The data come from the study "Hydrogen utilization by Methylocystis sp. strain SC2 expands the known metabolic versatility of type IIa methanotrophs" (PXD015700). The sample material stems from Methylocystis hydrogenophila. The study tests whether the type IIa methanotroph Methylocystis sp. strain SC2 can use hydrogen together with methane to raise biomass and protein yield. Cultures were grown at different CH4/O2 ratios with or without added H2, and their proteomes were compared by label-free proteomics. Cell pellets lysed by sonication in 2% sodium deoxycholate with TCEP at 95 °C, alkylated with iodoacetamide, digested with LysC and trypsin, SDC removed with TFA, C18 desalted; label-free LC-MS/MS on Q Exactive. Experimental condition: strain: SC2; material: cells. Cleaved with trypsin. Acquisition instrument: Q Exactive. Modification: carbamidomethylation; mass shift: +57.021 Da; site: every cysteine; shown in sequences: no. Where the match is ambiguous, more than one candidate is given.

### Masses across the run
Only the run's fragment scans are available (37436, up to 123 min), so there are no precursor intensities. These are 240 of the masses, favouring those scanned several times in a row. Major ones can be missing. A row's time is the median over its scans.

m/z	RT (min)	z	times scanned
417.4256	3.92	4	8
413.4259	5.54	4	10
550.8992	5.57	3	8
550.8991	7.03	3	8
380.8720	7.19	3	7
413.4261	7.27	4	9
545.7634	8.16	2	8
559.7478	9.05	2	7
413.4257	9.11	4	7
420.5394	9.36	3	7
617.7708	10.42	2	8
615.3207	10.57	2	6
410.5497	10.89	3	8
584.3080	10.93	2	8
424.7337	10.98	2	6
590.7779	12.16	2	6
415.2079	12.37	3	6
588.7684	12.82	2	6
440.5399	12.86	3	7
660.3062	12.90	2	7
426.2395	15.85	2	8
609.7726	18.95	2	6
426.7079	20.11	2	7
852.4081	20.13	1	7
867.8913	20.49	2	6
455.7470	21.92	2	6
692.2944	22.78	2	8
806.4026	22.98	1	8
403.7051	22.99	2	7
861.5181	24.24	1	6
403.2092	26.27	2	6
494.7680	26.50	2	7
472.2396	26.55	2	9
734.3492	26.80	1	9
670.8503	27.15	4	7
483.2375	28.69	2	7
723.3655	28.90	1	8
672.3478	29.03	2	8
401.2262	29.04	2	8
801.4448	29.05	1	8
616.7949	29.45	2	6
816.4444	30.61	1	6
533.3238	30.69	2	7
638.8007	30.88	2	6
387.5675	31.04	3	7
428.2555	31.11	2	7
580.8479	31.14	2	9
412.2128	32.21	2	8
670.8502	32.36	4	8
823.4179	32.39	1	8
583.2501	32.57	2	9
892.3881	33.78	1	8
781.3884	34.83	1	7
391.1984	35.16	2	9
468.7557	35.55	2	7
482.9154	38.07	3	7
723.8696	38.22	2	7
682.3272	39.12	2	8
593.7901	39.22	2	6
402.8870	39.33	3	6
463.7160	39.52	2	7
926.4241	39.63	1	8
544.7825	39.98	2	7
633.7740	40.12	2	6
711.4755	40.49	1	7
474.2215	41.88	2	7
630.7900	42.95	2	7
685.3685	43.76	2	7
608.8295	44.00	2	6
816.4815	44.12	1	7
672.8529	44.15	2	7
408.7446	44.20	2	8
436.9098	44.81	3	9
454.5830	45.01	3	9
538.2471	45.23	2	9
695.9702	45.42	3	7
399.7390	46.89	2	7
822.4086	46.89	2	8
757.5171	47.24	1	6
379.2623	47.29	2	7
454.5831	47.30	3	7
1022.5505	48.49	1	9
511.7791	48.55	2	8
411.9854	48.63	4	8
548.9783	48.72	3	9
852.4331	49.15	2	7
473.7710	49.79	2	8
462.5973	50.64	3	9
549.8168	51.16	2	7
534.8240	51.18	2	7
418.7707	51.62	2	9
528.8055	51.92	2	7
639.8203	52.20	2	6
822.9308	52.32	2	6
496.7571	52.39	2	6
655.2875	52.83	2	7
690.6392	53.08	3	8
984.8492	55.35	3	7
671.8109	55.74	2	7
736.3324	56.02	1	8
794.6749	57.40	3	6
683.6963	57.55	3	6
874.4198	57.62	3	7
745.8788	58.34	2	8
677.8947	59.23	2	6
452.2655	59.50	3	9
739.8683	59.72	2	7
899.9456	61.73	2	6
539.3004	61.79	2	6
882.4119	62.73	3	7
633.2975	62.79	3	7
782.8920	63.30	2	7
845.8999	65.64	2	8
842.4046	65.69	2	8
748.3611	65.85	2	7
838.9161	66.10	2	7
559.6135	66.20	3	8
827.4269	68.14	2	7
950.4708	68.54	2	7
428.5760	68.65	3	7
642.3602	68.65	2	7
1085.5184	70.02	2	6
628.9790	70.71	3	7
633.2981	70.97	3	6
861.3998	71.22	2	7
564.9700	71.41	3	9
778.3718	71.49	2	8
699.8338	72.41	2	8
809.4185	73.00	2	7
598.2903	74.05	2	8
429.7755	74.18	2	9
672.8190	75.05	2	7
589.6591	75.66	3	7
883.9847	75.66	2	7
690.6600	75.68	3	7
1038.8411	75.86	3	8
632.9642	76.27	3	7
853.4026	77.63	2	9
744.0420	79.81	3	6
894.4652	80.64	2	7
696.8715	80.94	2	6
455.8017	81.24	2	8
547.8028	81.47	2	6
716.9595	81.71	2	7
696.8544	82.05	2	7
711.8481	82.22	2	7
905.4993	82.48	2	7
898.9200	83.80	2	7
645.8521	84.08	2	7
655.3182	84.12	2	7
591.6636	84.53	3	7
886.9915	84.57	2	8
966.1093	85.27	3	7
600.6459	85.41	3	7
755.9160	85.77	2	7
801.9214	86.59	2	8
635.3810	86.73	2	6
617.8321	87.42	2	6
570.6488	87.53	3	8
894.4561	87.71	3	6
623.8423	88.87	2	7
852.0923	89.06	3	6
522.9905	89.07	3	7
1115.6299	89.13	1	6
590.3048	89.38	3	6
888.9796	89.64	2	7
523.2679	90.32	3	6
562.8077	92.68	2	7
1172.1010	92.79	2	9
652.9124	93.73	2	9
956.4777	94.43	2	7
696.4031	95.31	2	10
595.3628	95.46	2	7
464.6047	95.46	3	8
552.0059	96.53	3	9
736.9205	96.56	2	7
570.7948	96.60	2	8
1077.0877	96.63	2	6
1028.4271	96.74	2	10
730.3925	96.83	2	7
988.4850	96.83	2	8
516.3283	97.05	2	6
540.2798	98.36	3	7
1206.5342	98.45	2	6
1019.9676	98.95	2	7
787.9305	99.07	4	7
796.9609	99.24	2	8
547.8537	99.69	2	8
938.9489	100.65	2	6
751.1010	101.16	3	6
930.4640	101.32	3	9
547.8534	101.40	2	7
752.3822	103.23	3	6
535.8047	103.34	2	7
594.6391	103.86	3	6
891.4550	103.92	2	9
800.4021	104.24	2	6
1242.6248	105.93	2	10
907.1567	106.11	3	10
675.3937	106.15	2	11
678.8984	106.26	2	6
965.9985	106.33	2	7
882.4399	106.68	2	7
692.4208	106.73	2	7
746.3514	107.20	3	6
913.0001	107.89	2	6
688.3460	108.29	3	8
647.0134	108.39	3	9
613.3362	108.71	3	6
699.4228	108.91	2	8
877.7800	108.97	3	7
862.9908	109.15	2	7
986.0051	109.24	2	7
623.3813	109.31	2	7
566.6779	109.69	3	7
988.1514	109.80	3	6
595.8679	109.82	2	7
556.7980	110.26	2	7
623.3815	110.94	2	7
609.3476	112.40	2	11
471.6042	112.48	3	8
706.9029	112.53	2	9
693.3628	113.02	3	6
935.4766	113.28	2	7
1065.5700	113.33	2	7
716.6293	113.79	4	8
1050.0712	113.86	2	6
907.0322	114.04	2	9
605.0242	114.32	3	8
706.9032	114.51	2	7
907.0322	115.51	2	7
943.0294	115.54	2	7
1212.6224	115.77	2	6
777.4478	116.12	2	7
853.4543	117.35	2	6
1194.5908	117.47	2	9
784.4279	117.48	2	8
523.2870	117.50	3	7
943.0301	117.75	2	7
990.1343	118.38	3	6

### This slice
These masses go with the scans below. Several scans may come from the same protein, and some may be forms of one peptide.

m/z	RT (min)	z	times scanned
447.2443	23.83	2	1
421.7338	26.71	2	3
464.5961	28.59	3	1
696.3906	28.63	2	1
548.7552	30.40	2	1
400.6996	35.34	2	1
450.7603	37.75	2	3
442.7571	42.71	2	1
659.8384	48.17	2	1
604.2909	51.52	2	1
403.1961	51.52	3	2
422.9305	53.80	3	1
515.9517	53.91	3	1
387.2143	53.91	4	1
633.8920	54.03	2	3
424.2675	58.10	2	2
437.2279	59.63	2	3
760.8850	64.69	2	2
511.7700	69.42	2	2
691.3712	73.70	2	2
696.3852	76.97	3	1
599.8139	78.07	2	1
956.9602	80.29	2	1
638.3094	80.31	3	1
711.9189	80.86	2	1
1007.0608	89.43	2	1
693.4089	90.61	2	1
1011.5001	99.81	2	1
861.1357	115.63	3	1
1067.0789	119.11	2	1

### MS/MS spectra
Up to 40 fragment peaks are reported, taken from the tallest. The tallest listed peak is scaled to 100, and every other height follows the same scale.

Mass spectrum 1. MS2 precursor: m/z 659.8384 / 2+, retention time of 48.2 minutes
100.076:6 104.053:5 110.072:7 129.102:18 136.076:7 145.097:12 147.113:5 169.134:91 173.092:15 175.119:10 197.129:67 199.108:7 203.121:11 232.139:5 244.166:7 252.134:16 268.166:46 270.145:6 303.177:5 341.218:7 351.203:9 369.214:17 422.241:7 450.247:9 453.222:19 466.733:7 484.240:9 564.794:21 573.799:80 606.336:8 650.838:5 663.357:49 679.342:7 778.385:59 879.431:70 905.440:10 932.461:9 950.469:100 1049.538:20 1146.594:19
Peak annotations: no ion series assigned
Potential peptides: not identified

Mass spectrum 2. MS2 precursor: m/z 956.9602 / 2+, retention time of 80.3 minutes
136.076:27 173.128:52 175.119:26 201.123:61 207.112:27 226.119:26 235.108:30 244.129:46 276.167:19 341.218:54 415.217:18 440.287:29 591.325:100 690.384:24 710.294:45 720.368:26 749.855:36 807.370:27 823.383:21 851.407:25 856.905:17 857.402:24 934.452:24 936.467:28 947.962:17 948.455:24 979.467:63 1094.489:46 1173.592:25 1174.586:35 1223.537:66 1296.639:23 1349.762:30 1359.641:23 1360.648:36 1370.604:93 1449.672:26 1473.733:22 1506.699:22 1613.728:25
Peak annotations: 175.12: y1 | 276.17: y2 | 591.33: y5 | 720.37: y6 | 851.41: y7 | 979.47: y8 | 1094.49: y9 | 1223.54: y10 | 1370.60: y11 | 749.86: y12^2 | 1613.73: y13 | 807.37: y13^2 | 856.91: y14^2 | 201.12: b2 | 415.22: b4 | 690.38: b6 | 934.45: b8 | 173.13: a2 | 947.96: precursor-18^2 | 948.46: precursor-17^2 | 244.13: internal-DK | 857.40: y14^2 iso1
Potential peptides: {"SLVDKFEDQMEPAFTR": 0.99}
Protein: HlyD family type I secretion periplasmic adaptor subunit (EHO51_08575, A0A3G8M7J4, Methylocystis rosea)

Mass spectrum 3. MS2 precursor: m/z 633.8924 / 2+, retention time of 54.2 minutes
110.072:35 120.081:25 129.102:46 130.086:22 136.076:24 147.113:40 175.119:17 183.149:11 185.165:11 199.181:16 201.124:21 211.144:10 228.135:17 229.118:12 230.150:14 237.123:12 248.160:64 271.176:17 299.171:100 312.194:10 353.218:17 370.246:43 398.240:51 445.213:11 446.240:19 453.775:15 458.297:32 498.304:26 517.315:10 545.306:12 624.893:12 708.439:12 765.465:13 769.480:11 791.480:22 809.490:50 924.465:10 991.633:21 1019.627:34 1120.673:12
Peak annotations: 147.11: y1 | 248.16: y2 | 458.30: y4 | 769.48: y7 | 498.30: b4 | 708.44: b6 | 809.49: b7 | 453.78: b8^2 | 1019.63: b9 | 1120.67: b10 | 129.10: y1-18 | 130.09: y1-17 | 230.15: y2-18 | 791.48: b7-18 | 199.18: a2 | 991.63: a9 | 624.89: precursor-18^2 | 183.15: internal-PL-28 | 211.14: internal-PL | 312.19: internal-PLT
Potential peptides: {"IIRDPLTPITK": 0.99}
Protein: Uncharacterized protein (EHO51_08595, A0A3G8M6F2, Methylocystis rosea)

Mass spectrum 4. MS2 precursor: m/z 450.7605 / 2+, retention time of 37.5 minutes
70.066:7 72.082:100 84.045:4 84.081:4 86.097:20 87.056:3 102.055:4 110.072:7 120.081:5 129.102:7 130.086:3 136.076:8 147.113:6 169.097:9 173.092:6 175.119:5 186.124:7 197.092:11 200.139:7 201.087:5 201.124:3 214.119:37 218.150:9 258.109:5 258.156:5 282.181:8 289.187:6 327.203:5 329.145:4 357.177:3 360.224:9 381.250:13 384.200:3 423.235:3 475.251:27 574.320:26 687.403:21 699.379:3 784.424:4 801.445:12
Peak annotations: 147.11: y1 | 218.15: y2 | 289.19: y3 | 360.22: y4 | 475.25: y5 | 574.32: y6 | 687.40: y7 | 801.45: y8 | 214.12: b2 | 327.20: b3 | 129.10: y1-18 | 130.09: y1-17 | 200.14: y2-18 | 201.12: y2-17 | 784.42: y8-17 | 197.09: b2-17 | 186.12: a2 | 258.11: internal-DAA | 329.15: internal-DAAA | 357.18: internal-VDAA | 72.08: immonium V | 84.08: immonium K-17 | 86.10: immonium L/I | 87.06: immonium N
Potential peptides: {"VNLVDAAAK": 0.99}
Protein: Uncharacterized protein (EHO51_12695, A0A3G8M698, Methylocystis rosea)

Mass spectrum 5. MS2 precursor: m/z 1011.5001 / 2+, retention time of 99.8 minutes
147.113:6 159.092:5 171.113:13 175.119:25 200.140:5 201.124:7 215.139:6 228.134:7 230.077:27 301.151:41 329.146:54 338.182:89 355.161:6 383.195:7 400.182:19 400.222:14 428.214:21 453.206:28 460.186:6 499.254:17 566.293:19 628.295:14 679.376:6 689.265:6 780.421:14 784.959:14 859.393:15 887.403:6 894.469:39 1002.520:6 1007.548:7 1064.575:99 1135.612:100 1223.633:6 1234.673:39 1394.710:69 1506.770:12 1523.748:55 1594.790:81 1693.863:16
Peak annotations: 175.12: y1 | 338.18: y2 | 453.21: y3 | 566.29: y4 | 679.38: y5 | 780.42: y6 | 894.47: y7 | 1007.55: y8 | 1064.58: y9 | 1135.61: y10 | 1234.67: y11 | 1394.71: y12 | 1523.75: y13 | 1594.79: y14 | 1693.86: y15 | 230.08: b3 | 329.15: b4 | 428.21: b5 | 499.25: b6 | 628.30: b7 | 887.40: b9 | 301.15: a4 | 400.22: a5 | 859.39: a9 | 171.11: internal-VA | 200.14: internal-LN-28 | 215.14: internal-TL | 228.13: internal-LN | 460.19: internal-VAEC
Potential peptides: {"GGDVVAECVAGLNTLIDYR": 0.99}
Protein: GTPase Obg (obgE, A0ABX6EN74, Methylocystis rosea)

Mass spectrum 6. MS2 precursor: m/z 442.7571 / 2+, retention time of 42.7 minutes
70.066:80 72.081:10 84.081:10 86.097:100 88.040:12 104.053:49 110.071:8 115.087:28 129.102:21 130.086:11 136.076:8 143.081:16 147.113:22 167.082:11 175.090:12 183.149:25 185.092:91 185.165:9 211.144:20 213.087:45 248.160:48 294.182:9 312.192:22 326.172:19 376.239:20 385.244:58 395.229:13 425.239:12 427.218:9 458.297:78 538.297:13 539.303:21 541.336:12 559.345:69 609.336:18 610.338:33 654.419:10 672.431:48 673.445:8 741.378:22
Relative to scan 3, the neutral mass is about 382.27 Da lighter. Shared peaks include that scan's y1, y2 and y4. Shifted by that mass: scan 3's b6 to 326.17 (b3 here), b7 to 427.22 (b4 here).
Peak annotations: 147.11: y1 | 248.16: y2 | 458.30: y4 | 559.35: y5 | 672.43: y6 | 385.24: y7^2 | 213.09: b2 | 326.17: b3 | 427.22: b4 | 129.10: y1-18 | 130.09: y1-17 | 541.34: y5-18 | 654.42: y6-18 | 376.24: y7-18^2 | 88.04: a1 | 185.09: a2 | 183.15: internal-PL-28 | 211.14: internal-PL | 294.18: internal-PLT-18 | 312.19: internal-PLT | 70.07: immonium P | 84.08: immonium K-17 | 86.10: immonium L/I
Potential peptides: {"DPLTPITK": 0.99}
Protein: Uncharacterized protein (EHO51_08595, A0A3G8M6F2, Methylocystis rosea)

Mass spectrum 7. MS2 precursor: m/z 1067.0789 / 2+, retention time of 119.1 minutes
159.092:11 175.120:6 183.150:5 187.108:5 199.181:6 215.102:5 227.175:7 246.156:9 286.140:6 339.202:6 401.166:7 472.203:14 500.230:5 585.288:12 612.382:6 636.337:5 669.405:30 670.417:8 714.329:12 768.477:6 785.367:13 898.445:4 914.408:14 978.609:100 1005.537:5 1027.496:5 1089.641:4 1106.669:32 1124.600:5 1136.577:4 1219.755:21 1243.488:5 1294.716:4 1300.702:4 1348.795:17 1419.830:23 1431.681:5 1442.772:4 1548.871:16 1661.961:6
Peak annotations: 175.12: y1 | 246.16: y2 | 612.38: y6 | 669.41: y7 | 768.48: y8 | 978.61: y10 | 1106.67: y11 | 1219.76: y12 | 1348.80: y13 | 1419.83: y14 | 1548.87: y15 | 1661.96: y16 | 215.10: b2 | 286.14: b3 | 401.17: b4 | 472.20: b5 | 585.29: b6 | 714.33: b7 | 785.37: b8 | 914.41: b9 | 1027.50: b10 | 1089.64: y11-17 | 187.11: a2 | 339.20: internal-LQP
Potential peptides: {"DVADALEAELQPLVGGPLVAR": 0.99}
Protein: Uncharacterized protein (EHO51_12695, A0A3G8M698, Methylocystis rosea)

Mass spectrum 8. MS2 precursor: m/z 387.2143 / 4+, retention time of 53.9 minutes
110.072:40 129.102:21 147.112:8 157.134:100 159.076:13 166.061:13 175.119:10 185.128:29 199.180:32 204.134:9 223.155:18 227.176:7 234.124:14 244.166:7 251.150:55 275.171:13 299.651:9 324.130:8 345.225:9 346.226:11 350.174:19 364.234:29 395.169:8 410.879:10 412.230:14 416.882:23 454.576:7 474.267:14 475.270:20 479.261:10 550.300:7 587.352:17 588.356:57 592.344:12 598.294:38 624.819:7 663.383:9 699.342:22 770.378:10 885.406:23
Peak annotations: 147.11: y1 | 204.13: y2 | 275.17: y3 | 412.23: y4 | 598.29: y6 | 299.65: y6^2 | 699.34: y7 | 350.17: y7^2 | 770.38: y8 | 885.41: y9 | 624.82: y12^2 | 416.88: y12^3 | 454.58: y13^3 | 185.13: b2 | 129.10: y1-18 | 157.13: a2 | 159.08: internal-TG | 199.18: internal-LL-28 | 223.16: internal-LH-28 | 227.18: internal-LL | 251.15: internal-LH | 324.13: internal-GEH | 364.23: internal-LLH | 395.17: internal-GEHA | 479.26: internal-HLID | 110.07: immonium H
Potential peptides: {"ALLHLIDATGEHAGK": 0.99}
Protein: GTPase Obg (obgE, A0ABX6EN74, Methylocystis rosea)

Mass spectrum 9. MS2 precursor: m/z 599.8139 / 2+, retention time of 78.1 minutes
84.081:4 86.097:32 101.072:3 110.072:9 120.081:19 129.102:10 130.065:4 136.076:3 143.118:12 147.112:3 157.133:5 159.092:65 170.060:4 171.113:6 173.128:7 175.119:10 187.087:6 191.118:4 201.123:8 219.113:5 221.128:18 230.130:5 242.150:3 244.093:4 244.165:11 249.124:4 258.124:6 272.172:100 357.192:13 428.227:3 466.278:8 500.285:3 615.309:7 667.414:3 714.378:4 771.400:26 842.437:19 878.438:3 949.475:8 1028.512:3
Peak annotations: 175.12: y1 | 272.17: y2 | 500.29: y4 | 615.31: y5 | 714.38: y6 | 771.40: y7 | 842.44: y8 | 1028.51: y9 | 171.11: b2 | 357.19: b3 | 428.23: b4 | 143.12: a2 | 230.13: internal-WA-28 | 258.12: internal-WA | 86.10: immonium L/I | 159.09: immonium W
Potential peptides: {"GLWAGVDIDPR": 0.99}
Protein: ornithine aminotransferase (rocD, A0ABX6EFV4, Methylocystis rosea)

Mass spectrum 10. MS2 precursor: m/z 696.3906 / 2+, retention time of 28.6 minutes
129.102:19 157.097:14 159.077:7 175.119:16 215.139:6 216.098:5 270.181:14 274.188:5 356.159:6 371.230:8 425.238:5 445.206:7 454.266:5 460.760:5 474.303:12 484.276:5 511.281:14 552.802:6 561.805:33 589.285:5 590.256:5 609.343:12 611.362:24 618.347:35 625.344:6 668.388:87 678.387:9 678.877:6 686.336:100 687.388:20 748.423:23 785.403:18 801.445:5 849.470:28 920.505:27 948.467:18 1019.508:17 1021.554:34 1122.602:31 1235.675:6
Peak annotations: 175.12: y1 | 274.19: y2 | 474.30: y4 | 611.36: y5 | 748.42: y6 | 849.47: y7 | 425.24: y7^2 | 920.51: y8 | 460.76: y8^2 | 1021.55: y9 | 511.28: y9^2 | 1122.60: y10 | 561.81: y10^2 | 1235.68: y11 | 618.35: y11^2 | 157.10: b2 | 270.18: b3 | 371.23: b4 | 552.80: y10-18^2 | 454.27: b5-18 | 129.10: a2 | 687.39: precursor-18^2 | 215.14: internal-LT
Potential peptides: {"GVLTTATHHTVVR": 0.99}
Protein: ornithine aminotransferase (rocD, A0ABX6EFV4, Methylocystis rosea)

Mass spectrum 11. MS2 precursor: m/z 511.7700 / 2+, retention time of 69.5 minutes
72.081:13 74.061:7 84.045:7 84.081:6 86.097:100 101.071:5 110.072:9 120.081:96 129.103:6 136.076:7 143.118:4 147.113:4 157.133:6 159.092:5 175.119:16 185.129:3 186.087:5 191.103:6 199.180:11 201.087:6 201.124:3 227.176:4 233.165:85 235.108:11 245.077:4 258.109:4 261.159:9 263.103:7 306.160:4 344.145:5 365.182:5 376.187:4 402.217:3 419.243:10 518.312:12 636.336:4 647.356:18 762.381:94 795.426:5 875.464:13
Peak annotations: 175.12: y1 | 306.16: y2 | 419.24: y3 | 518.31: y4 | 647.36: y5 | 762.38: y6 | 875.46: y7 | 261.16: b2 | 376.19: b3 | 402.22: y3-17 | 233.17: a2 | 245.08: internal-DE | 344.15: internal-DEV | 72.08: immonium V | 84.05: immonium E-18 | 86.10: immonium L/I | 120.08: immonium F
Potential peptides: {"FIDEVLMR": 0.99}
Protein: Protein translocase subunit SecY (secY, A0ABX6EII0, Methylocystis rosea)

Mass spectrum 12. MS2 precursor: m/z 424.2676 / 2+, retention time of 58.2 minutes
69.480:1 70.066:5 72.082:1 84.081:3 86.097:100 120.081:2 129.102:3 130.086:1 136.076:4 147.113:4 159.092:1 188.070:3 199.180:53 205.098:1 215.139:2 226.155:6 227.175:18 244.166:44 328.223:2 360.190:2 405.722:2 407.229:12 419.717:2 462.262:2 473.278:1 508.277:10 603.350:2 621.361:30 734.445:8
Peak annotations: 147.11: y1 | 244.17: y2 | 407.23: y3 | 508.28: y4 | 621.36: y5 | 734.45: y6 | 227.18: b2 | 129.10: y1-18 | 130.09: y1-17 | 226.16: y2-18 | 603.35: y5-18 | 199.18: a2 | 215.14: internal-IT | 328.22: internal-LIT | 70.07: immonium P | 84.08: immonium K-17 | 86.10: immonium L/I | 136.08: immonium Y
Potential peptides: {"LLITYPK": 0.99}
Protein: Protein translocase subunit SecY (secY, A0ABX6EII0, Methylocystis rosea)

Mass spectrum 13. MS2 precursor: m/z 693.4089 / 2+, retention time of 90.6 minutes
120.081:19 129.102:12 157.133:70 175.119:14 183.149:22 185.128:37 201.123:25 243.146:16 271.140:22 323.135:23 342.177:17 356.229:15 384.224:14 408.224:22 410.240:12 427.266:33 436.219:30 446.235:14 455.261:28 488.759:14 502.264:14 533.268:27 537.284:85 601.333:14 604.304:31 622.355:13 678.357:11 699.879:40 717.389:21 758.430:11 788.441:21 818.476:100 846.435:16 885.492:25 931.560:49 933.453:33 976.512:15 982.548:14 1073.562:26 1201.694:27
Peak annotations: 622.36: y6 | 818.48: y8 | 931.56: y9 | 1201.69: y13 | 185.13: b2 | 455.26: b6 | 129.10: y1-18 | 201.12: y2-17 | 157.13: a2 | 427.27: a6 | 271.14: internal-GGGV | 502.26: internal-PVSAF | 601.33: internal-PVSAFV | 120.08: immonium F
Potential peptides: {"ALGGGVLPVSAFVAK": 0.90}
Protein: ornithine aminotransferase (rocD, A0ABX6EFV4, Methylocystis rosea)

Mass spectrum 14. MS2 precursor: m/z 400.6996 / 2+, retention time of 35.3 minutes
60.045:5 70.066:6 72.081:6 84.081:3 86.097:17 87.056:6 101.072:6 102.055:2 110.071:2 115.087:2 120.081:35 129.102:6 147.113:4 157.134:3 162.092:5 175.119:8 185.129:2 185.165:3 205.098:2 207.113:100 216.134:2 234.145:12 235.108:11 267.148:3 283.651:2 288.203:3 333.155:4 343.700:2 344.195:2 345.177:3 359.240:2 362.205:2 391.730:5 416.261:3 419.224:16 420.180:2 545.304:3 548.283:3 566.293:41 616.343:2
Peak annotations: 147.11: y1 | 234.15: y2 | 362.21: y3 | 419.22: y4 | 566.29: y5 | 283.65: y5^2 | 235.11: b2 | 129.10: y1-18 | 216.13: y2-18 | 344.20: y3-18 | 345.18: y3-17 | 548.28: y5-18 | 60.05: a1 | 207.11: a2 | 205.10: internal-FG | 333.16: internal-FGQ | 84.08: immonium K-17 | 101.07: immonium Q | 120.08: immonium F
Potential peptides: {"SFFGQSK": 0.99}
Protein: Protein translocase subunit SecY (secY, A0ABX6EII0, Methylocystis rosea)

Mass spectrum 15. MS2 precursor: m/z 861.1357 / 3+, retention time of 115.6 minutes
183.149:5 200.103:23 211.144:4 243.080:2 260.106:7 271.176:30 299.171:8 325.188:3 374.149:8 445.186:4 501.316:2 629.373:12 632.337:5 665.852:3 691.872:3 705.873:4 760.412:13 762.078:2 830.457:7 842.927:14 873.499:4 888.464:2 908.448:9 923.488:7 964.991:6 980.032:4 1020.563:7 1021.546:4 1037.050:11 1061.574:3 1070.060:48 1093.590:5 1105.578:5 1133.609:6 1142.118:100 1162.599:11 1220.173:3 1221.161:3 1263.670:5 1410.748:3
Peak annotations: 501.32: y4 | 629.37: y6 | 760.41: y7 | 873.50: y8 | 1020.56: y9 | 830.46: y15^2 | 923.49: y17^2 | 980.03: y18^2 | 1037.05: y19^2 | 1093.59: y20^2 | 1142.12: y21^2 | 1220.17: y23^2 | 200.10: b3 | 299.17: b4 | 1133.61: y21-17^2 | 1061.57: b11-17 | 271.18: a4 | 183.15: internal-PI-28 | 211.14: internal-PI | 260.11: internal-MGA | 325.19: internal-PIN
Potential peptides: {"AAGVPINLADRPALSDFIMGAIVNR": 0.99}
Protein: Uroporphyrinogen-III C-methyltransferase (cobA, A0A3G8M439, Methylocystis rosea)

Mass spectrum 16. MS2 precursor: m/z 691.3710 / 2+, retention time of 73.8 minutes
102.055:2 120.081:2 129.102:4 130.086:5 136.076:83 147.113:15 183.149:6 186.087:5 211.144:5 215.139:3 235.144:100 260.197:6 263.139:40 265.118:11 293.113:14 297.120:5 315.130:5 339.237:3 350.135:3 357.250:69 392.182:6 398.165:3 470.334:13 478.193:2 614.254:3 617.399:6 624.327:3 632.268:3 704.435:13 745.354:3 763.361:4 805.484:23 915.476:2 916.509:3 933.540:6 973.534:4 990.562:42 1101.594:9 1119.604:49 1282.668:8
Peak annotations: 147.11: y1 | 260.20: y2 | 357.25: y3 | 470.33: y4 | 617.40: y5 | 704.44: y6 | 805.48: y7 | 933.54: y8 | 990.56: y9 | 1119.60: y10 | 1282.67: y11 | 263.14: b2 | 392.18: b3 | 129.10: y1-18 | 130.09: y1-17 | 339.24: y3-18 | 916.51: y8-17 | 973.53: y9-17 | 1101.59: y10-18 | 235.14: a2 | 183.15: internal-LP-28 | 186.09: internal-GQ | 211.14: internal-LP | 265.12: internal-YE-28 | 293.11: internal-YE | 297.12: internal-EGQ-18 | 315.13: internal-EGQ | 350.14: internal-YEG | 478.19: internal-YEGQ | 102.06: immonium E | 120.08: immonium F | 136.08: immonium Y
Potential peptides: {"VYEGQTSFLPLK": 0.99}
Protein: Protein translocase subunit SecY (secY, A0ABX6EII0, Methylocystis rosea)

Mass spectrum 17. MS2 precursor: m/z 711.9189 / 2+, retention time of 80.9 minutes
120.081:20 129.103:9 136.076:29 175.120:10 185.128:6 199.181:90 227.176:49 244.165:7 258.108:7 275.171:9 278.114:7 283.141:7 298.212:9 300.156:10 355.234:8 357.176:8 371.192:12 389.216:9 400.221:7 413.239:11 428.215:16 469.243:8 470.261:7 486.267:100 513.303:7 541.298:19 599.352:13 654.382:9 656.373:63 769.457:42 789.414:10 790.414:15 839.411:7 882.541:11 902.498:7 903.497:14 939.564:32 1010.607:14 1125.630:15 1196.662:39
Peak annotations: 275.17: y3 | 389.22: y4 | 486.27: y5 | 599.35: y6 | 656.37: y7 | 769.46: y8 | 882.54: y9 | 939.56: y10 | 1010.61: y11 | 1125.63: y12 | 1196.66: y13 | 227.18: b2 | 298.21: b3 | 413.24: b4 | 541.30: b6 | 654.38: b7 | 129.10: y1-18 | 469.24: y5-17 | 199.18: a2 | 513.30: a6 | 185.13: internal-IA | 258.11: internal-ADA | 283.14: internal-PNA | 300.16: internal-IAD | 355.23: internal-AGLI | 357.18: internal-DAGL | 371.19: internal-IADA
Potential peptides: {"LIADAGLIGLPNAGK": 0.99}
Protein: GTPase Obg (obgE, A0ABX6EN74, Methylocystis rosea)

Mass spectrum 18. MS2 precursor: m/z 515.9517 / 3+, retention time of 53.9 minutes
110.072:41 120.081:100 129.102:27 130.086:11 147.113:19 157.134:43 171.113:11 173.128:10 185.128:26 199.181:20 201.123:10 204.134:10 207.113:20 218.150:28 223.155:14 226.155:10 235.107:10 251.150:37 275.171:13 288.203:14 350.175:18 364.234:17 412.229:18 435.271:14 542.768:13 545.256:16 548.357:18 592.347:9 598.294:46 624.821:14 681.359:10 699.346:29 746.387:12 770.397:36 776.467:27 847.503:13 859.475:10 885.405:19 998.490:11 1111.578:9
The same neutral mass as scan 8, in a different charge state and at about the same time. The peaks in common include that scan's y2, y3, y4, y6, y7, y7^2, y9 and y12^2.
Peak annotations: 147.11: y1 | 204.13: y2 | 275.17: y3 | 412.23: y4 | 598.29: y6 | 699.35: y7 | 350.18: y7^2 | 885.41: y9 | 998.49: y10 | 1111.58: y11 | 624.82: y12^2 | 681.36: y13^2 | 185.13: b2 | 435.27: b4 | 548.36: b5 | 776.47: b7 | 847.50: b8 | 129.10: y1-18 | 130.09: y1-17 | 157.13: a2 | 223.16: internal-LH-28 | 251.15: internal-LH | 364.23: internal-LLH | 110.07: immonium H
Potential peptides: {"ALLHLIDATGEHAGK": 0.99}
Protein: GTPase Obg (obgE, A0ABX6EN74, Methylocystis rosea)

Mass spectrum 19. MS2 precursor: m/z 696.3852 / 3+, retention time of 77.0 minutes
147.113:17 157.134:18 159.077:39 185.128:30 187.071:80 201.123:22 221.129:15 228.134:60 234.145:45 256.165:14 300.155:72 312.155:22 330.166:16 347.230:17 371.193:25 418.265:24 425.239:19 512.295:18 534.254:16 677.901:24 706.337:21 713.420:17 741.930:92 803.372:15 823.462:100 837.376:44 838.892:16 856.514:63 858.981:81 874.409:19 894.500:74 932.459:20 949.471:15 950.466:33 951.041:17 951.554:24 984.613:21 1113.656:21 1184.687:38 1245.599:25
Peak annotations: 147.11: y1 | 234.15: y2 | 347.23: y3 | 418.27: y4 | 856.51: y8 | 984.61: y9 | 1113.66: y10 | 1184.69: y11 | 677.90: y13^2 | 713.42: y14^2 | 741.93: y15^2 | 823.46: y16^2 | 858.98: y17^2 | 894.50: y18^2 | 951.04: y19^2 | 187.07: b2 | 300.16: b3 | 371.19: b4 | 201.12: y4-17^2 | 159.08: a2 | 157.13: internal-LA-28 | 185.13: internal-LA | 256.17: internal-LAA
Potential peptides: {"GELAAYGAGLAEKPEIVALSK": 0.99}
Protein: GTPase Obg (obgE, A0ABX6EN74, Methylocystis rosea)
Probably mixed in: DLTLIMTAGAGDSK, 2+, precursor 696.85. Ions: 330.17: b3 | 534.25: y6 | 706.34: y8 | 837.38: y9 | 950.47: y10

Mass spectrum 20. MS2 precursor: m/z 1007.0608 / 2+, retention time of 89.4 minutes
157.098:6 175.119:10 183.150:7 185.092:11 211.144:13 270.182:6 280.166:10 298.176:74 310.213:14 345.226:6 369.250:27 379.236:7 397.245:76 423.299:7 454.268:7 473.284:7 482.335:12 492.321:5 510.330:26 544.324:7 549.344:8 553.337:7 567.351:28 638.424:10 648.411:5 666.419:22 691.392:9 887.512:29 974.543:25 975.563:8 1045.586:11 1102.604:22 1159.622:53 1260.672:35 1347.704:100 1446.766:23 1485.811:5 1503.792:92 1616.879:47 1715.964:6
Peak annotations: 175.12: y1 | 345.23: y3 | 473.28: y4 | 544.32: y5 | 691.39: y6 | 887.51: y8 | 974.54: y9 | 1045.59: y10 | 1102.60: y11 | 1159.62: y12 | 1260.67: y13 | 1347.70: y14 | 1446.77: y15 | 1503.79: y16 | 1616.88: y17 | 1715.96: y18 | 185.09: b2 | 298.18: b3 | 397.25: b4 | 510.33: b5 | 567.35: b6 | 666.42: b7 | 280.17: b3-18 | 379.24: b4-18 | 492.32: b5-18 | 549.34: b6-18 | 648.41: b7-18 | 157.10: a2 | 270.18: a3 | 369.25: a4 | 482.34: a5 | 638.42: a7 | 183.15: internal-PL-28 | 211.14: internal-PL | 310.21: internal-PLV | 423.30: internal-PLVI
Potential peptides: {"SPLVIGVSTGGASPVFAQAVR": 0.99}
Protein: Uroporphyrinogen-III C-methyltransferase (cobA, A0A3G8M439, Methylocystis rosea)

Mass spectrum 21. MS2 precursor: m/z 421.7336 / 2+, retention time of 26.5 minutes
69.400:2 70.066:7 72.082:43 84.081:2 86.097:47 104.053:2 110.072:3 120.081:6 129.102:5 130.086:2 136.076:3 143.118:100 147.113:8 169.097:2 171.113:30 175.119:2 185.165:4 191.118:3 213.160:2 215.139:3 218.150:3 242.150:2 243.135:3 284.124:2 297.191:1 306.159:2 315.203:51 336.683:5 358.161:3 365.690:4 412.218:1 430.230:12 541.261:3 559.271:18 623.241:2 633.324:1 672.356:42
Peak annotations: 147.11: y1 | 218.15: y2 | 315.20: y3 | 430.23: y4 | 559.27: y5 | 672.36: y6 | 336.68: y6^2 | 171.11: b2 | 129.10: y1-18 | 130.09: y1-17 | 297.19: y3-18 | 412.22: y4-18 | 541.26: y5-18 | 143.12: a2 | 169.10: internal-PA | 185.17: internal-VI-28 | 213.16: internal-VI | 215.14: internal-IE-28 | 243.14: internal-IE | 284.12: internal-DPA | 358.16: internal-IED | 70.07: immonium P | 72.08: immonium V | 84.08: immonium K-17 | 86.10: immonium L/I
Potential peptides: {"AVIEDPAK": 0.99}
Protein: Uncharacterized protein (EHO51_12695, A0A3G8M698, Methylocystis rosea)

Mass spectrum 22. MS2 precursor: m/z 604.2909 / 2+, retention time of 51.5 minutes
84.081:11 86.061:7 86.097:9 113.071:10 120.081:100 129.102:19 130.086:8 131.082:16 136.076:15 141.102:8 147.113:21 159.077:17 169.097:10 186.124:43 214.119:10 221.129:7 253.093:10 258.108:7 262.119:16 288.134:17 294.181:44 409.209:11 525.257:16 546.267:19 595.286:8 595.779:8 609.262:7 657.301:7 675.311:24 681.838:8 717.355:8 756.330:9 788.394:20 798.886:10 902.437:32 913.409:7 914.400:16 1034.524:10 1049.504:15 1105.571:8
Peak annotations: 147.11: y1 | 294.18: y2 | 409.21: y3 | 546.27: y4 | 675.31: y5 | 788.39: y6 | 902.44: y7 | 1049.50: y8 | 525.26: y8^2 | 159.08: b2 | 914.40: b8 | 129.10: y1-18 | 130.09: y1-17 | 657.30: y5-18 | 288.13: b3-18 | 131.08: a2 | 595.29: precursor-18^2 | 595.78: precursor-17^2 | 253.09: internal-HD | 262.12: internal-FN | 84.08: immonium K-17 | 86.10: immonium L/I | 120.08: immonium F
Potential peptides: {"GTFNLEHDFK": 0.99}
Protein: Uncharacterized protein (EHO51_08595, A0A3G8M6F2, Methylocystis rosea)

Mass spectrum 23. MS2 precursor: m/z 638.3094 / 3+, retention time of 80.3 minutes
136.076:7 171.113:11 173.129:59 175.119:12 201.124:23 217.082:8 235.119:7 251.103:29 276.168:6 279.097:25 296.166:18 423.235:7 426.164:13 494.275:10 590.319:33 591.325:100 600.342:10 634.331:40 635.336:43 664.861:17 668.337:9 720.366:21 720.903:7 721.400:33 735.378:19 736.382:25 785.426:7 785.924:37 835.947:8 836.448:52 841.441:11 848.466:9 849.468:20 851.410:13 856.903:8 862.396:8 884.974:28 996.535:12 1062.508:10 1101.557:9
Same neutral mass as scan 2, at another charge and at about the same time. The peaks in common include that scan's b2, y1, y2, y5, y6, y7 and y14^2.
Peak annotations: 175.12: y1 | 276.17: y2 | 423.24: y3 | 494.28: y4 | 591.33: y5 | 296.17: y5^2 | 720.37: y6 | 851.41: y7 | 856.90: y14^2 | 201.12: b2 | 1062.51: b9 | 173.13: a2
Potential peptides: {"SLVDKFEDQMEPAFTR": 0.99}
Protein: HlyD family type I secretion periplasmic adaptor subunit (EHO51_08575, A0A3G8M7J4, Methylocystis rosea)

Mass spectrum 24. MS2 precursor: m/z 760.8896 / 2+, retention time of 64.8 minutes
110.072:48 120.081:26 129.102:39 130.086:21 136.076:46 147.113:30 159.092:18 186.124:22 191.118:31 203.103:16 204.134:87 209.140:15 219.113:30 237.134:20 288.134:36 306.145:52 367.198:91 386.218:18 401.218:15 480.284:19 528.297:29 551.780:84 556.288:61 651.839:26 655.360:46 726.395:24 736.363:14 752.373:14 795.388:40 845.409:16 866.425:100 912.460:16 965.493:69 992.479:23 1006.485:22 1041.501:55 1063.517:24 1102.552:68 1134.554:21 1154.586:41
Peak annotations: 147.11: y1 | 204.13: y2 | 367.20: y3 | 480.28: y4 | 795.39: y7 | 866.43: y8 | 965.49: y9 | 1102.55: y10 | 551.78: y10^2 | 651.84: y12^2 | 219.11: b2 | 306.15: b3 | 556.29: b5 | 655.36: b6 | 726.40: b7 | 912.46: b9 | 1041.50: b10 | 1154.59: b11 | 129.10: y1-18 | 130.09: y1-17 | 186.12: y2-18 | 288.13: b3-18 | 401.22: b4-18 | 191.12: a2 | 528.30: a5 | 752.37: precursor-17^2 | 209.14: internal-HV-28 | 237.13: internal-HV | 110.07: immonium H | 120.08: immonium F | 136.08: immonium Y
Potential peptides: {"AFSIHVAGEEIYGK": 0.99}
Protein: Uncharacterized protein (EHO51_12695, A0A3G8M698, Methylocystis rosea)

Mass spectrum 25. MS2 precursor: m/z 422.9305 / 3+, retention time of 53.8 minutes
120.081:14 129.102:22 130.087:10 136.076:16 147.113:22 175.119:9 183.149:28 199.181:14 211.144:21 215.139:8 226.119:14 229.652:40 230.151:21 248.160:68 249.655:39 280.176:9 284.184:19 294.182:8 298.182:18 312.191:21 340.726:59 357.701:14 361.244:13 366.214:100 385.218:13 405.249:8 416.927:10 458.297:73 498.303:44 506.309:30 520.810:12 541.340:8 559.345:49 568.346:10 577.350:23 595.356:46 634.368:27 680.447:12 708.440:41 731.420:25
The same neutral mass as scan 3, at another charge and at about the same time. Shared peaks include that scan's b4, b6, y1, y2 and y4.
Peak annotations: 147.11: y1 | 248.16: y2 | 361.24: y3 | 458.30: y4 | 229.65: y4^2 | 559.35: y5 | 280.18: y5^2 | 520.81: y9^2 | 577.35: y10^2 | 498.30: b4 | 249.66: b4^2 | 595.36: b5 | 298.18: b5^2 | 708.44: b6 | 405.25: b7^2 | 129.10: y1-18 | 130.09: y1-17 | 230.15: y2-18 | 568.35: y10-18^2 | 199.18: a2 | 680.45: a6 | 416.93: precursor-18^3 | 183.15: internal-PL-28 | 211.14: internal-PL | 215.14: internal-LT | 294.18: internal-PLT-18 | 312.19: internal-PLT | 385.22: internal-IRD
Potential peptides: {"IIRDPLTPITK": 0.99}
Protein: Uncharacterized protein (EHO51_08595, A0A3G8M6F2, Methylocystis rosea)

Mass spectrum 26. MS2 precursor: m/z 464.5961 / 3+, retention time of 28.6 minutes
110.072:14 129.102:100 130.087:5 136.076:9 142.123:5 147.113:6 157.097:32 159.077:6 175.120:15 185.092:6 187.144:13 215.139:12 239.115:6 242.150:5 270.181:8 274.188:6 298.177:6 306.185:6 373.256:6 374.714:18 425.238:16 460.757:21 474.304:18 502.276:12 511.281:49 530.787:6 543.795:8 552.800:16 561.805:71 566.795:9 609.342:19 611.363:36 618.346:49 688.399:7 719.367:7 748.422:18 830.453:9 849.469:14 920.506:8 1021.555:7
The same neutral mass as scan 10, in a different charge state and at about the same time. Recurring here: that scan's y7, y7^2, y8, y8^2, y9, y9^2, y10^2 and y11^2.
Peak annotations: 175.12: y1 | 274.19: y2 | 373.26: y3 | 474.30: y4 | 611.36: y5 | 306.19: y5^2 | 748.42: y6 | 374.71: y6^2 | 849.47: y7 | 425.24: y7^2 | 920.51: y8 | 460.76: y8^2 | 1021.56: y9 | 511.28: y9^2 | 561.81: y10^2 | 618.35: y11^2 | 157.10: b2 | 270.18: b3 | 609.34: b12^2 | 502.28: y9-18^2 | 552.80: y10-18^2 | 129.10: a2 | 187.14: internal-LT-28 | 215.14: internal-LT | 239.12: internal-TH | 110.07: immonium H
Potential peptides: {"GVLTTATHHTVVR": 0.99}
Protein: ornithine aminotransferase (rocD, A0ABX6EFV4, Methylocystis rosea)

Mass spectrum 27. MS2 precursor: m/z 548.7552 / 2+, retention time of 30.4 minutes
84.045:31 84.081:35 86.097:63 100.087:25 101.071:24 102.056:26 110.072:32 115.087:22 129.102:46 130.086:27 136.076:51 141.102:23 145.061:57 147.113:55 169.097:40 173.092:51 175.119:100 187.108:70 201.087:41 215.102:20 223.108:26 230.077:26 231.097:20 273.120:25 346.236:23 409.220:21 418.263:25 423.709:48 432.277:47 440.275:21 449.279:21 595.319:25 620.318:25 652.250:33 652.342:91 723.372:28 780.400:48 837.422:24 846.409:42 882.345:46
Peak annotations: 175.12: y1 | 409.22: y3 | 595.32: y5 | 652.34: y6 | 723.37: y7 | 780.40: y8 | 837.42: y9 | 145.06: b2 | 230.08: internal-GDG | 273.12: internal-GAGS
Potential peptides: {"SGDGGAGSVSFR": 0.99}
Protein: GTPase Obg (obgE, A0ABX6EN74, Methylocystis rosea)

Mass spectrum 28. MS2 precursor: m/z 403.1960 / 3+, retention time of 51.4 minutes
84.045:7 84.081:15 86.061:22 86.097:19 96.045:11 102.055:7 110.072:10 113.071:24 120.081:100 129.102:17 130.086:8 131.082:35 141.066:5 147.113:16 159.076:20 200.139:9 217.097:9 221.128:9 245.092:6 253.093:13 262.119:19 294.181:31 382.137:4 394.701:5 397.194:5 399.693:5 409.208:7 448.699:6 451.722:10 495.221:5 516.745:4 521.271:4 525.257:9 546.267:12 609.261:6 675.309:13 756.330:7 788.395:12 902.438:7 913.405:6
The same neutral mass as scan 22, at another charge and at about the same time. Shared peaks include scan 22's y1, y2, y3, y4, y5, y6, y7 and y8^2.
Peak annotations: 147.11: y1 | 294.18: y2 | 409.21: y3 | 546.27: y4 | 675.31: y5 | 788.40: y6 | 394.70: y6^2 | 902.44: y7 | 451.72: y7^2 | 525.26: y8^2 | 159.08: b2 | 129.10: y1-18 | 130.09: y1-17 | 516.75: y8-17^2 | 141.07: b2-18 | 448.70: b8-18^2 | 131.08: a2 | 397.19: precursor-18^3 | 253.09: internal-HD | 262.12: internal-FN | 382.14: internal-EHD | 495.22: internal-LEHD | 84.05: immonium E-18 | 84.08: immonium K-17 | 86.10: immonium L/I | 102.06: immonium E | 110.07: immonium H | 120.08: immonium F
Potential peptides: {"GTFNLEHDFK": 0.99}
Protein: Uncharacterized protein (EHO51_08595, A0A3G8M6F2, Methylocystis rosea)

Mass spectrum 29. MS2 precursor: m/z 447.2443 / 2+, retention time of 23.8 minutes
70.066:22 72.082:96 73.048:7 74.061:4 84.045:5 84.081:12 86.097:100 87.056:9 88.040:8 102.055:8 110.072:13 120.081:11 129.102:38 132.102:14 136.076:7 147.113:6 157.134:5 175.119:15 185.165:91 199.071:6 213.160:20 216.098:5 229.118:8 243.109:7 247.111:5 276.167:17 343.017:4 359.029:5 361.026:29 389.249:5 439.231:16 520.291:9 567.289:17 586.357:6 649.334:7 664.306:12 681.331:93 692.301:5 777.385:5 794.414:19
Peak annotations: 175.12: y1 | 276.17: y2 | 439.23: y3 | 567.29: y4 | 681.33: y5 | 794.41: y6 | 213.16: b2 | 664.31: y5-17 | 777.39: y6-17 | 185.17: a2 | 243.11: internal-NQ | 72.08: immonium V | 74.06: immonium T | 84.05: immonium Q-17 | 86.10: immonium L/I | 87.06: immonium N | 136.08: immonium Y
Potential peptides: {"VLNQYTR": 0.99}
Protein: Protein translocase subunit SecY (secY, A0ABX6EII0, Methylocystis rosea)

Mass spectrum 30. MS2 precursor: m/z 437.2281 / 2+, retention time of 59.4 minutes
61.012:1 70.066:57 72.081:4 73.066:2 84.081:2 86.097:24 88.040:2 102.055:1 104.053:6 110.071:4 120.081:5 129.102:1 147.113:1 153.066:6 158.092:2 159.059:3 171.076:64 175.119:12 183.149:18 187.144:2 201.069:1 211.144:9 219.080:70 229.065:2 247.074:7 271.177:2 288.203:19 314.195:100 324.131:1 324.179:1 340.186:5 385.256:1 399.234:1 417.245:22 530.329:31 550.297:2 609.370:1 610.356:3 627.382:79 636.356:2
Peak annotations: 175.12: y1 | 288.20: y2 | 417.25: y3 | 530.33: y4 | 627.38: y5 | 314.20: y5^2 | 247.07: b2 | 158.09: y1-17 | 271.18: y2-17 | 399.23: y3-18 | 609.37: y5-18 | 610.36: y5-17 | 229.07: b2-18 | 88.04: a1 | 219.08: a2 | 183.15: internal-PL-28 | 211.14: internal-PL | 340.19: internal-PLE | 70.07: immonium P | 86.10: immonium L/I | 102.06: immonium E | 104.05: immonium M
Potential peptides: {"DMPLELR": 0.99}
Protein: Uncharacterized protein (EHO51_08595, A0A3G8M6F2, Methylocystis rosea)

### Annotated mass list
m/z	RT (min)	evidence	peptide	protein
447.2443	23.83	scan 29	VLNQYTR	secY
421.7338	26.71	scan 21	AVIEDPAK	Uncharacterized protein (A0A3G8M698)
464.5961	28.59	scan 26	GVLTTATHHTVVR	rocD
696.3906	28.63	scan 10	GVLTTATHHTVVR	rocD
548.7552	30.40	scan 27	SGDGGAGSVSFR	obgE
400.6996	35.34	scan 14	SFFGQSK	secY
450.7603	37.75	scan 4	VNLVDAAAK	Uncharacterized protein (A0A3G8M698)
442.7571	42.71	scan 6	DPLTPITK	Uncharacterized protein (A0A3G8M6F2)
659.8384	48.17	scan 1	not assigned	-
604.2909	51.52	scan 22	GTFNLEHDFK	Uncharacterized protein (A0A3G8M6F2)
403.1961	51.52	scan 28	GTFNLEHDFK	Uncharacterized protein (A0A3G8M6F2)
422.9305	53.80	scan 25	IIRDPLTPITK	Uncharacterized protein (A0A3G8M6F2)
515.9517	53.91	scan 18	ALLHLIDATGEHAGK	obgE
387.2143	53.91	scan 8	ALLHLIDATGEHAGK	obgE
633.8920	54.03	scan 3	IIRDPLTPITK	Uncharacterized protein (A0A3G8M6F2)
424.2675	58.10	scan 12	LLITYPK	secY
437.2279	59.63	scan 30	DMPLELR	Uncharacterized protein (A0A3G8M6F2)
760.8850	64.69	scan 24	AFSIHVAGEEIYGK	Uncharacterized protein (A0A3G8M698)
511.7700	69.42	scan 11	FIDEVLMR	secY
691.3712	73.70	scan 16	VYEGQTSFLPLK	secY
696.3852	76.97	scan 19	GELAAYGAGLAEKPEIVALSK	obgE
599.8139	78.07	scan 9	GLWAGVDIDPR	rocD
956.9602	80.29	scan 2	SLVDKFEDQMEPAFTR	HlyD family type I secretion periplasmic adaptor subunit (A0A3G8M7J4)
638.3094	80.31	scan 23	SLVDKFEDQMEPAFTR	HlyD family type I secretion periplasmic adaptor subunit (A0A3G8M7J4)
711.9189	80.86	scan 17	LIADAGLIGLPNAGK	obgE
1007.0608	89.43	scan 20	SPLVIGVSTGGASPVFAQAVR	cobA
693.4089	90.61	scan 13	ALGGGVLPVSAFVAK	rocD
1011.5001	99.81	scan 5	GGDVVAECVAGLNTLIDYR	obgE
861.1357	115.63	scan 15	AAGVPINLADRPALSDFIMGAIVNR	cobA
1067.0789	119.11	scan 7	DVADALEAELQPLVGGPLVAR	Uncharacterized protein (A0A3G8M698)

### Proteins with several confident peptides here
- Scans 3, 6, 22, 25, 28 and 30: 4 peptides of Uncharacterized protein (EHO51_08595, A0A3G8M6F2, Methylocystis rosea). These scans cover residues 88-105 and 125-134 of its 204 residues.
- Scans 4, 7, 21 and 24: 4 peptides of Uncharacterized protein (EHO51_12695, A0A3G8M698, Methylocystis rosea). These scans cover residues 11-19, 74-81 and 88-122 of its 141 residues.
- Scans 5, 8, 17, 18, 19 and 27: 5 peptides of GTPase Obg (obgE, A0ABX6EN74, Methylocystis rosea). These scans cover residues 13-24, 42-60, 158-172, 239-253 and 260-280 of its 354 residues.
- Scans 9, 10, 13 and 26: 3 peptides of ornithine aminotransferase (rocD, A0ABX6EFV4, Methylocystis rosea). These scans cover residues 250-264, 332-342 and 357-369 of its 413 residues.
- Scans 11, 12, 14, 16 and 29: 5 peptides of Protein translocase subunit SecY (secY, A0ABX6EII0, Methylocystis rosea). These scans cover residues 56-62, 119-125, 245-251, 258-269 and 366-373 of its 446 residues.
- Scans 15 and 20: 2 peptides of Uroporphyrinogen-III C-methyltransferase (cobA, A0A3G8M439, Methylocystis rosea). These scans cover residues 111-156 of its 469 residues.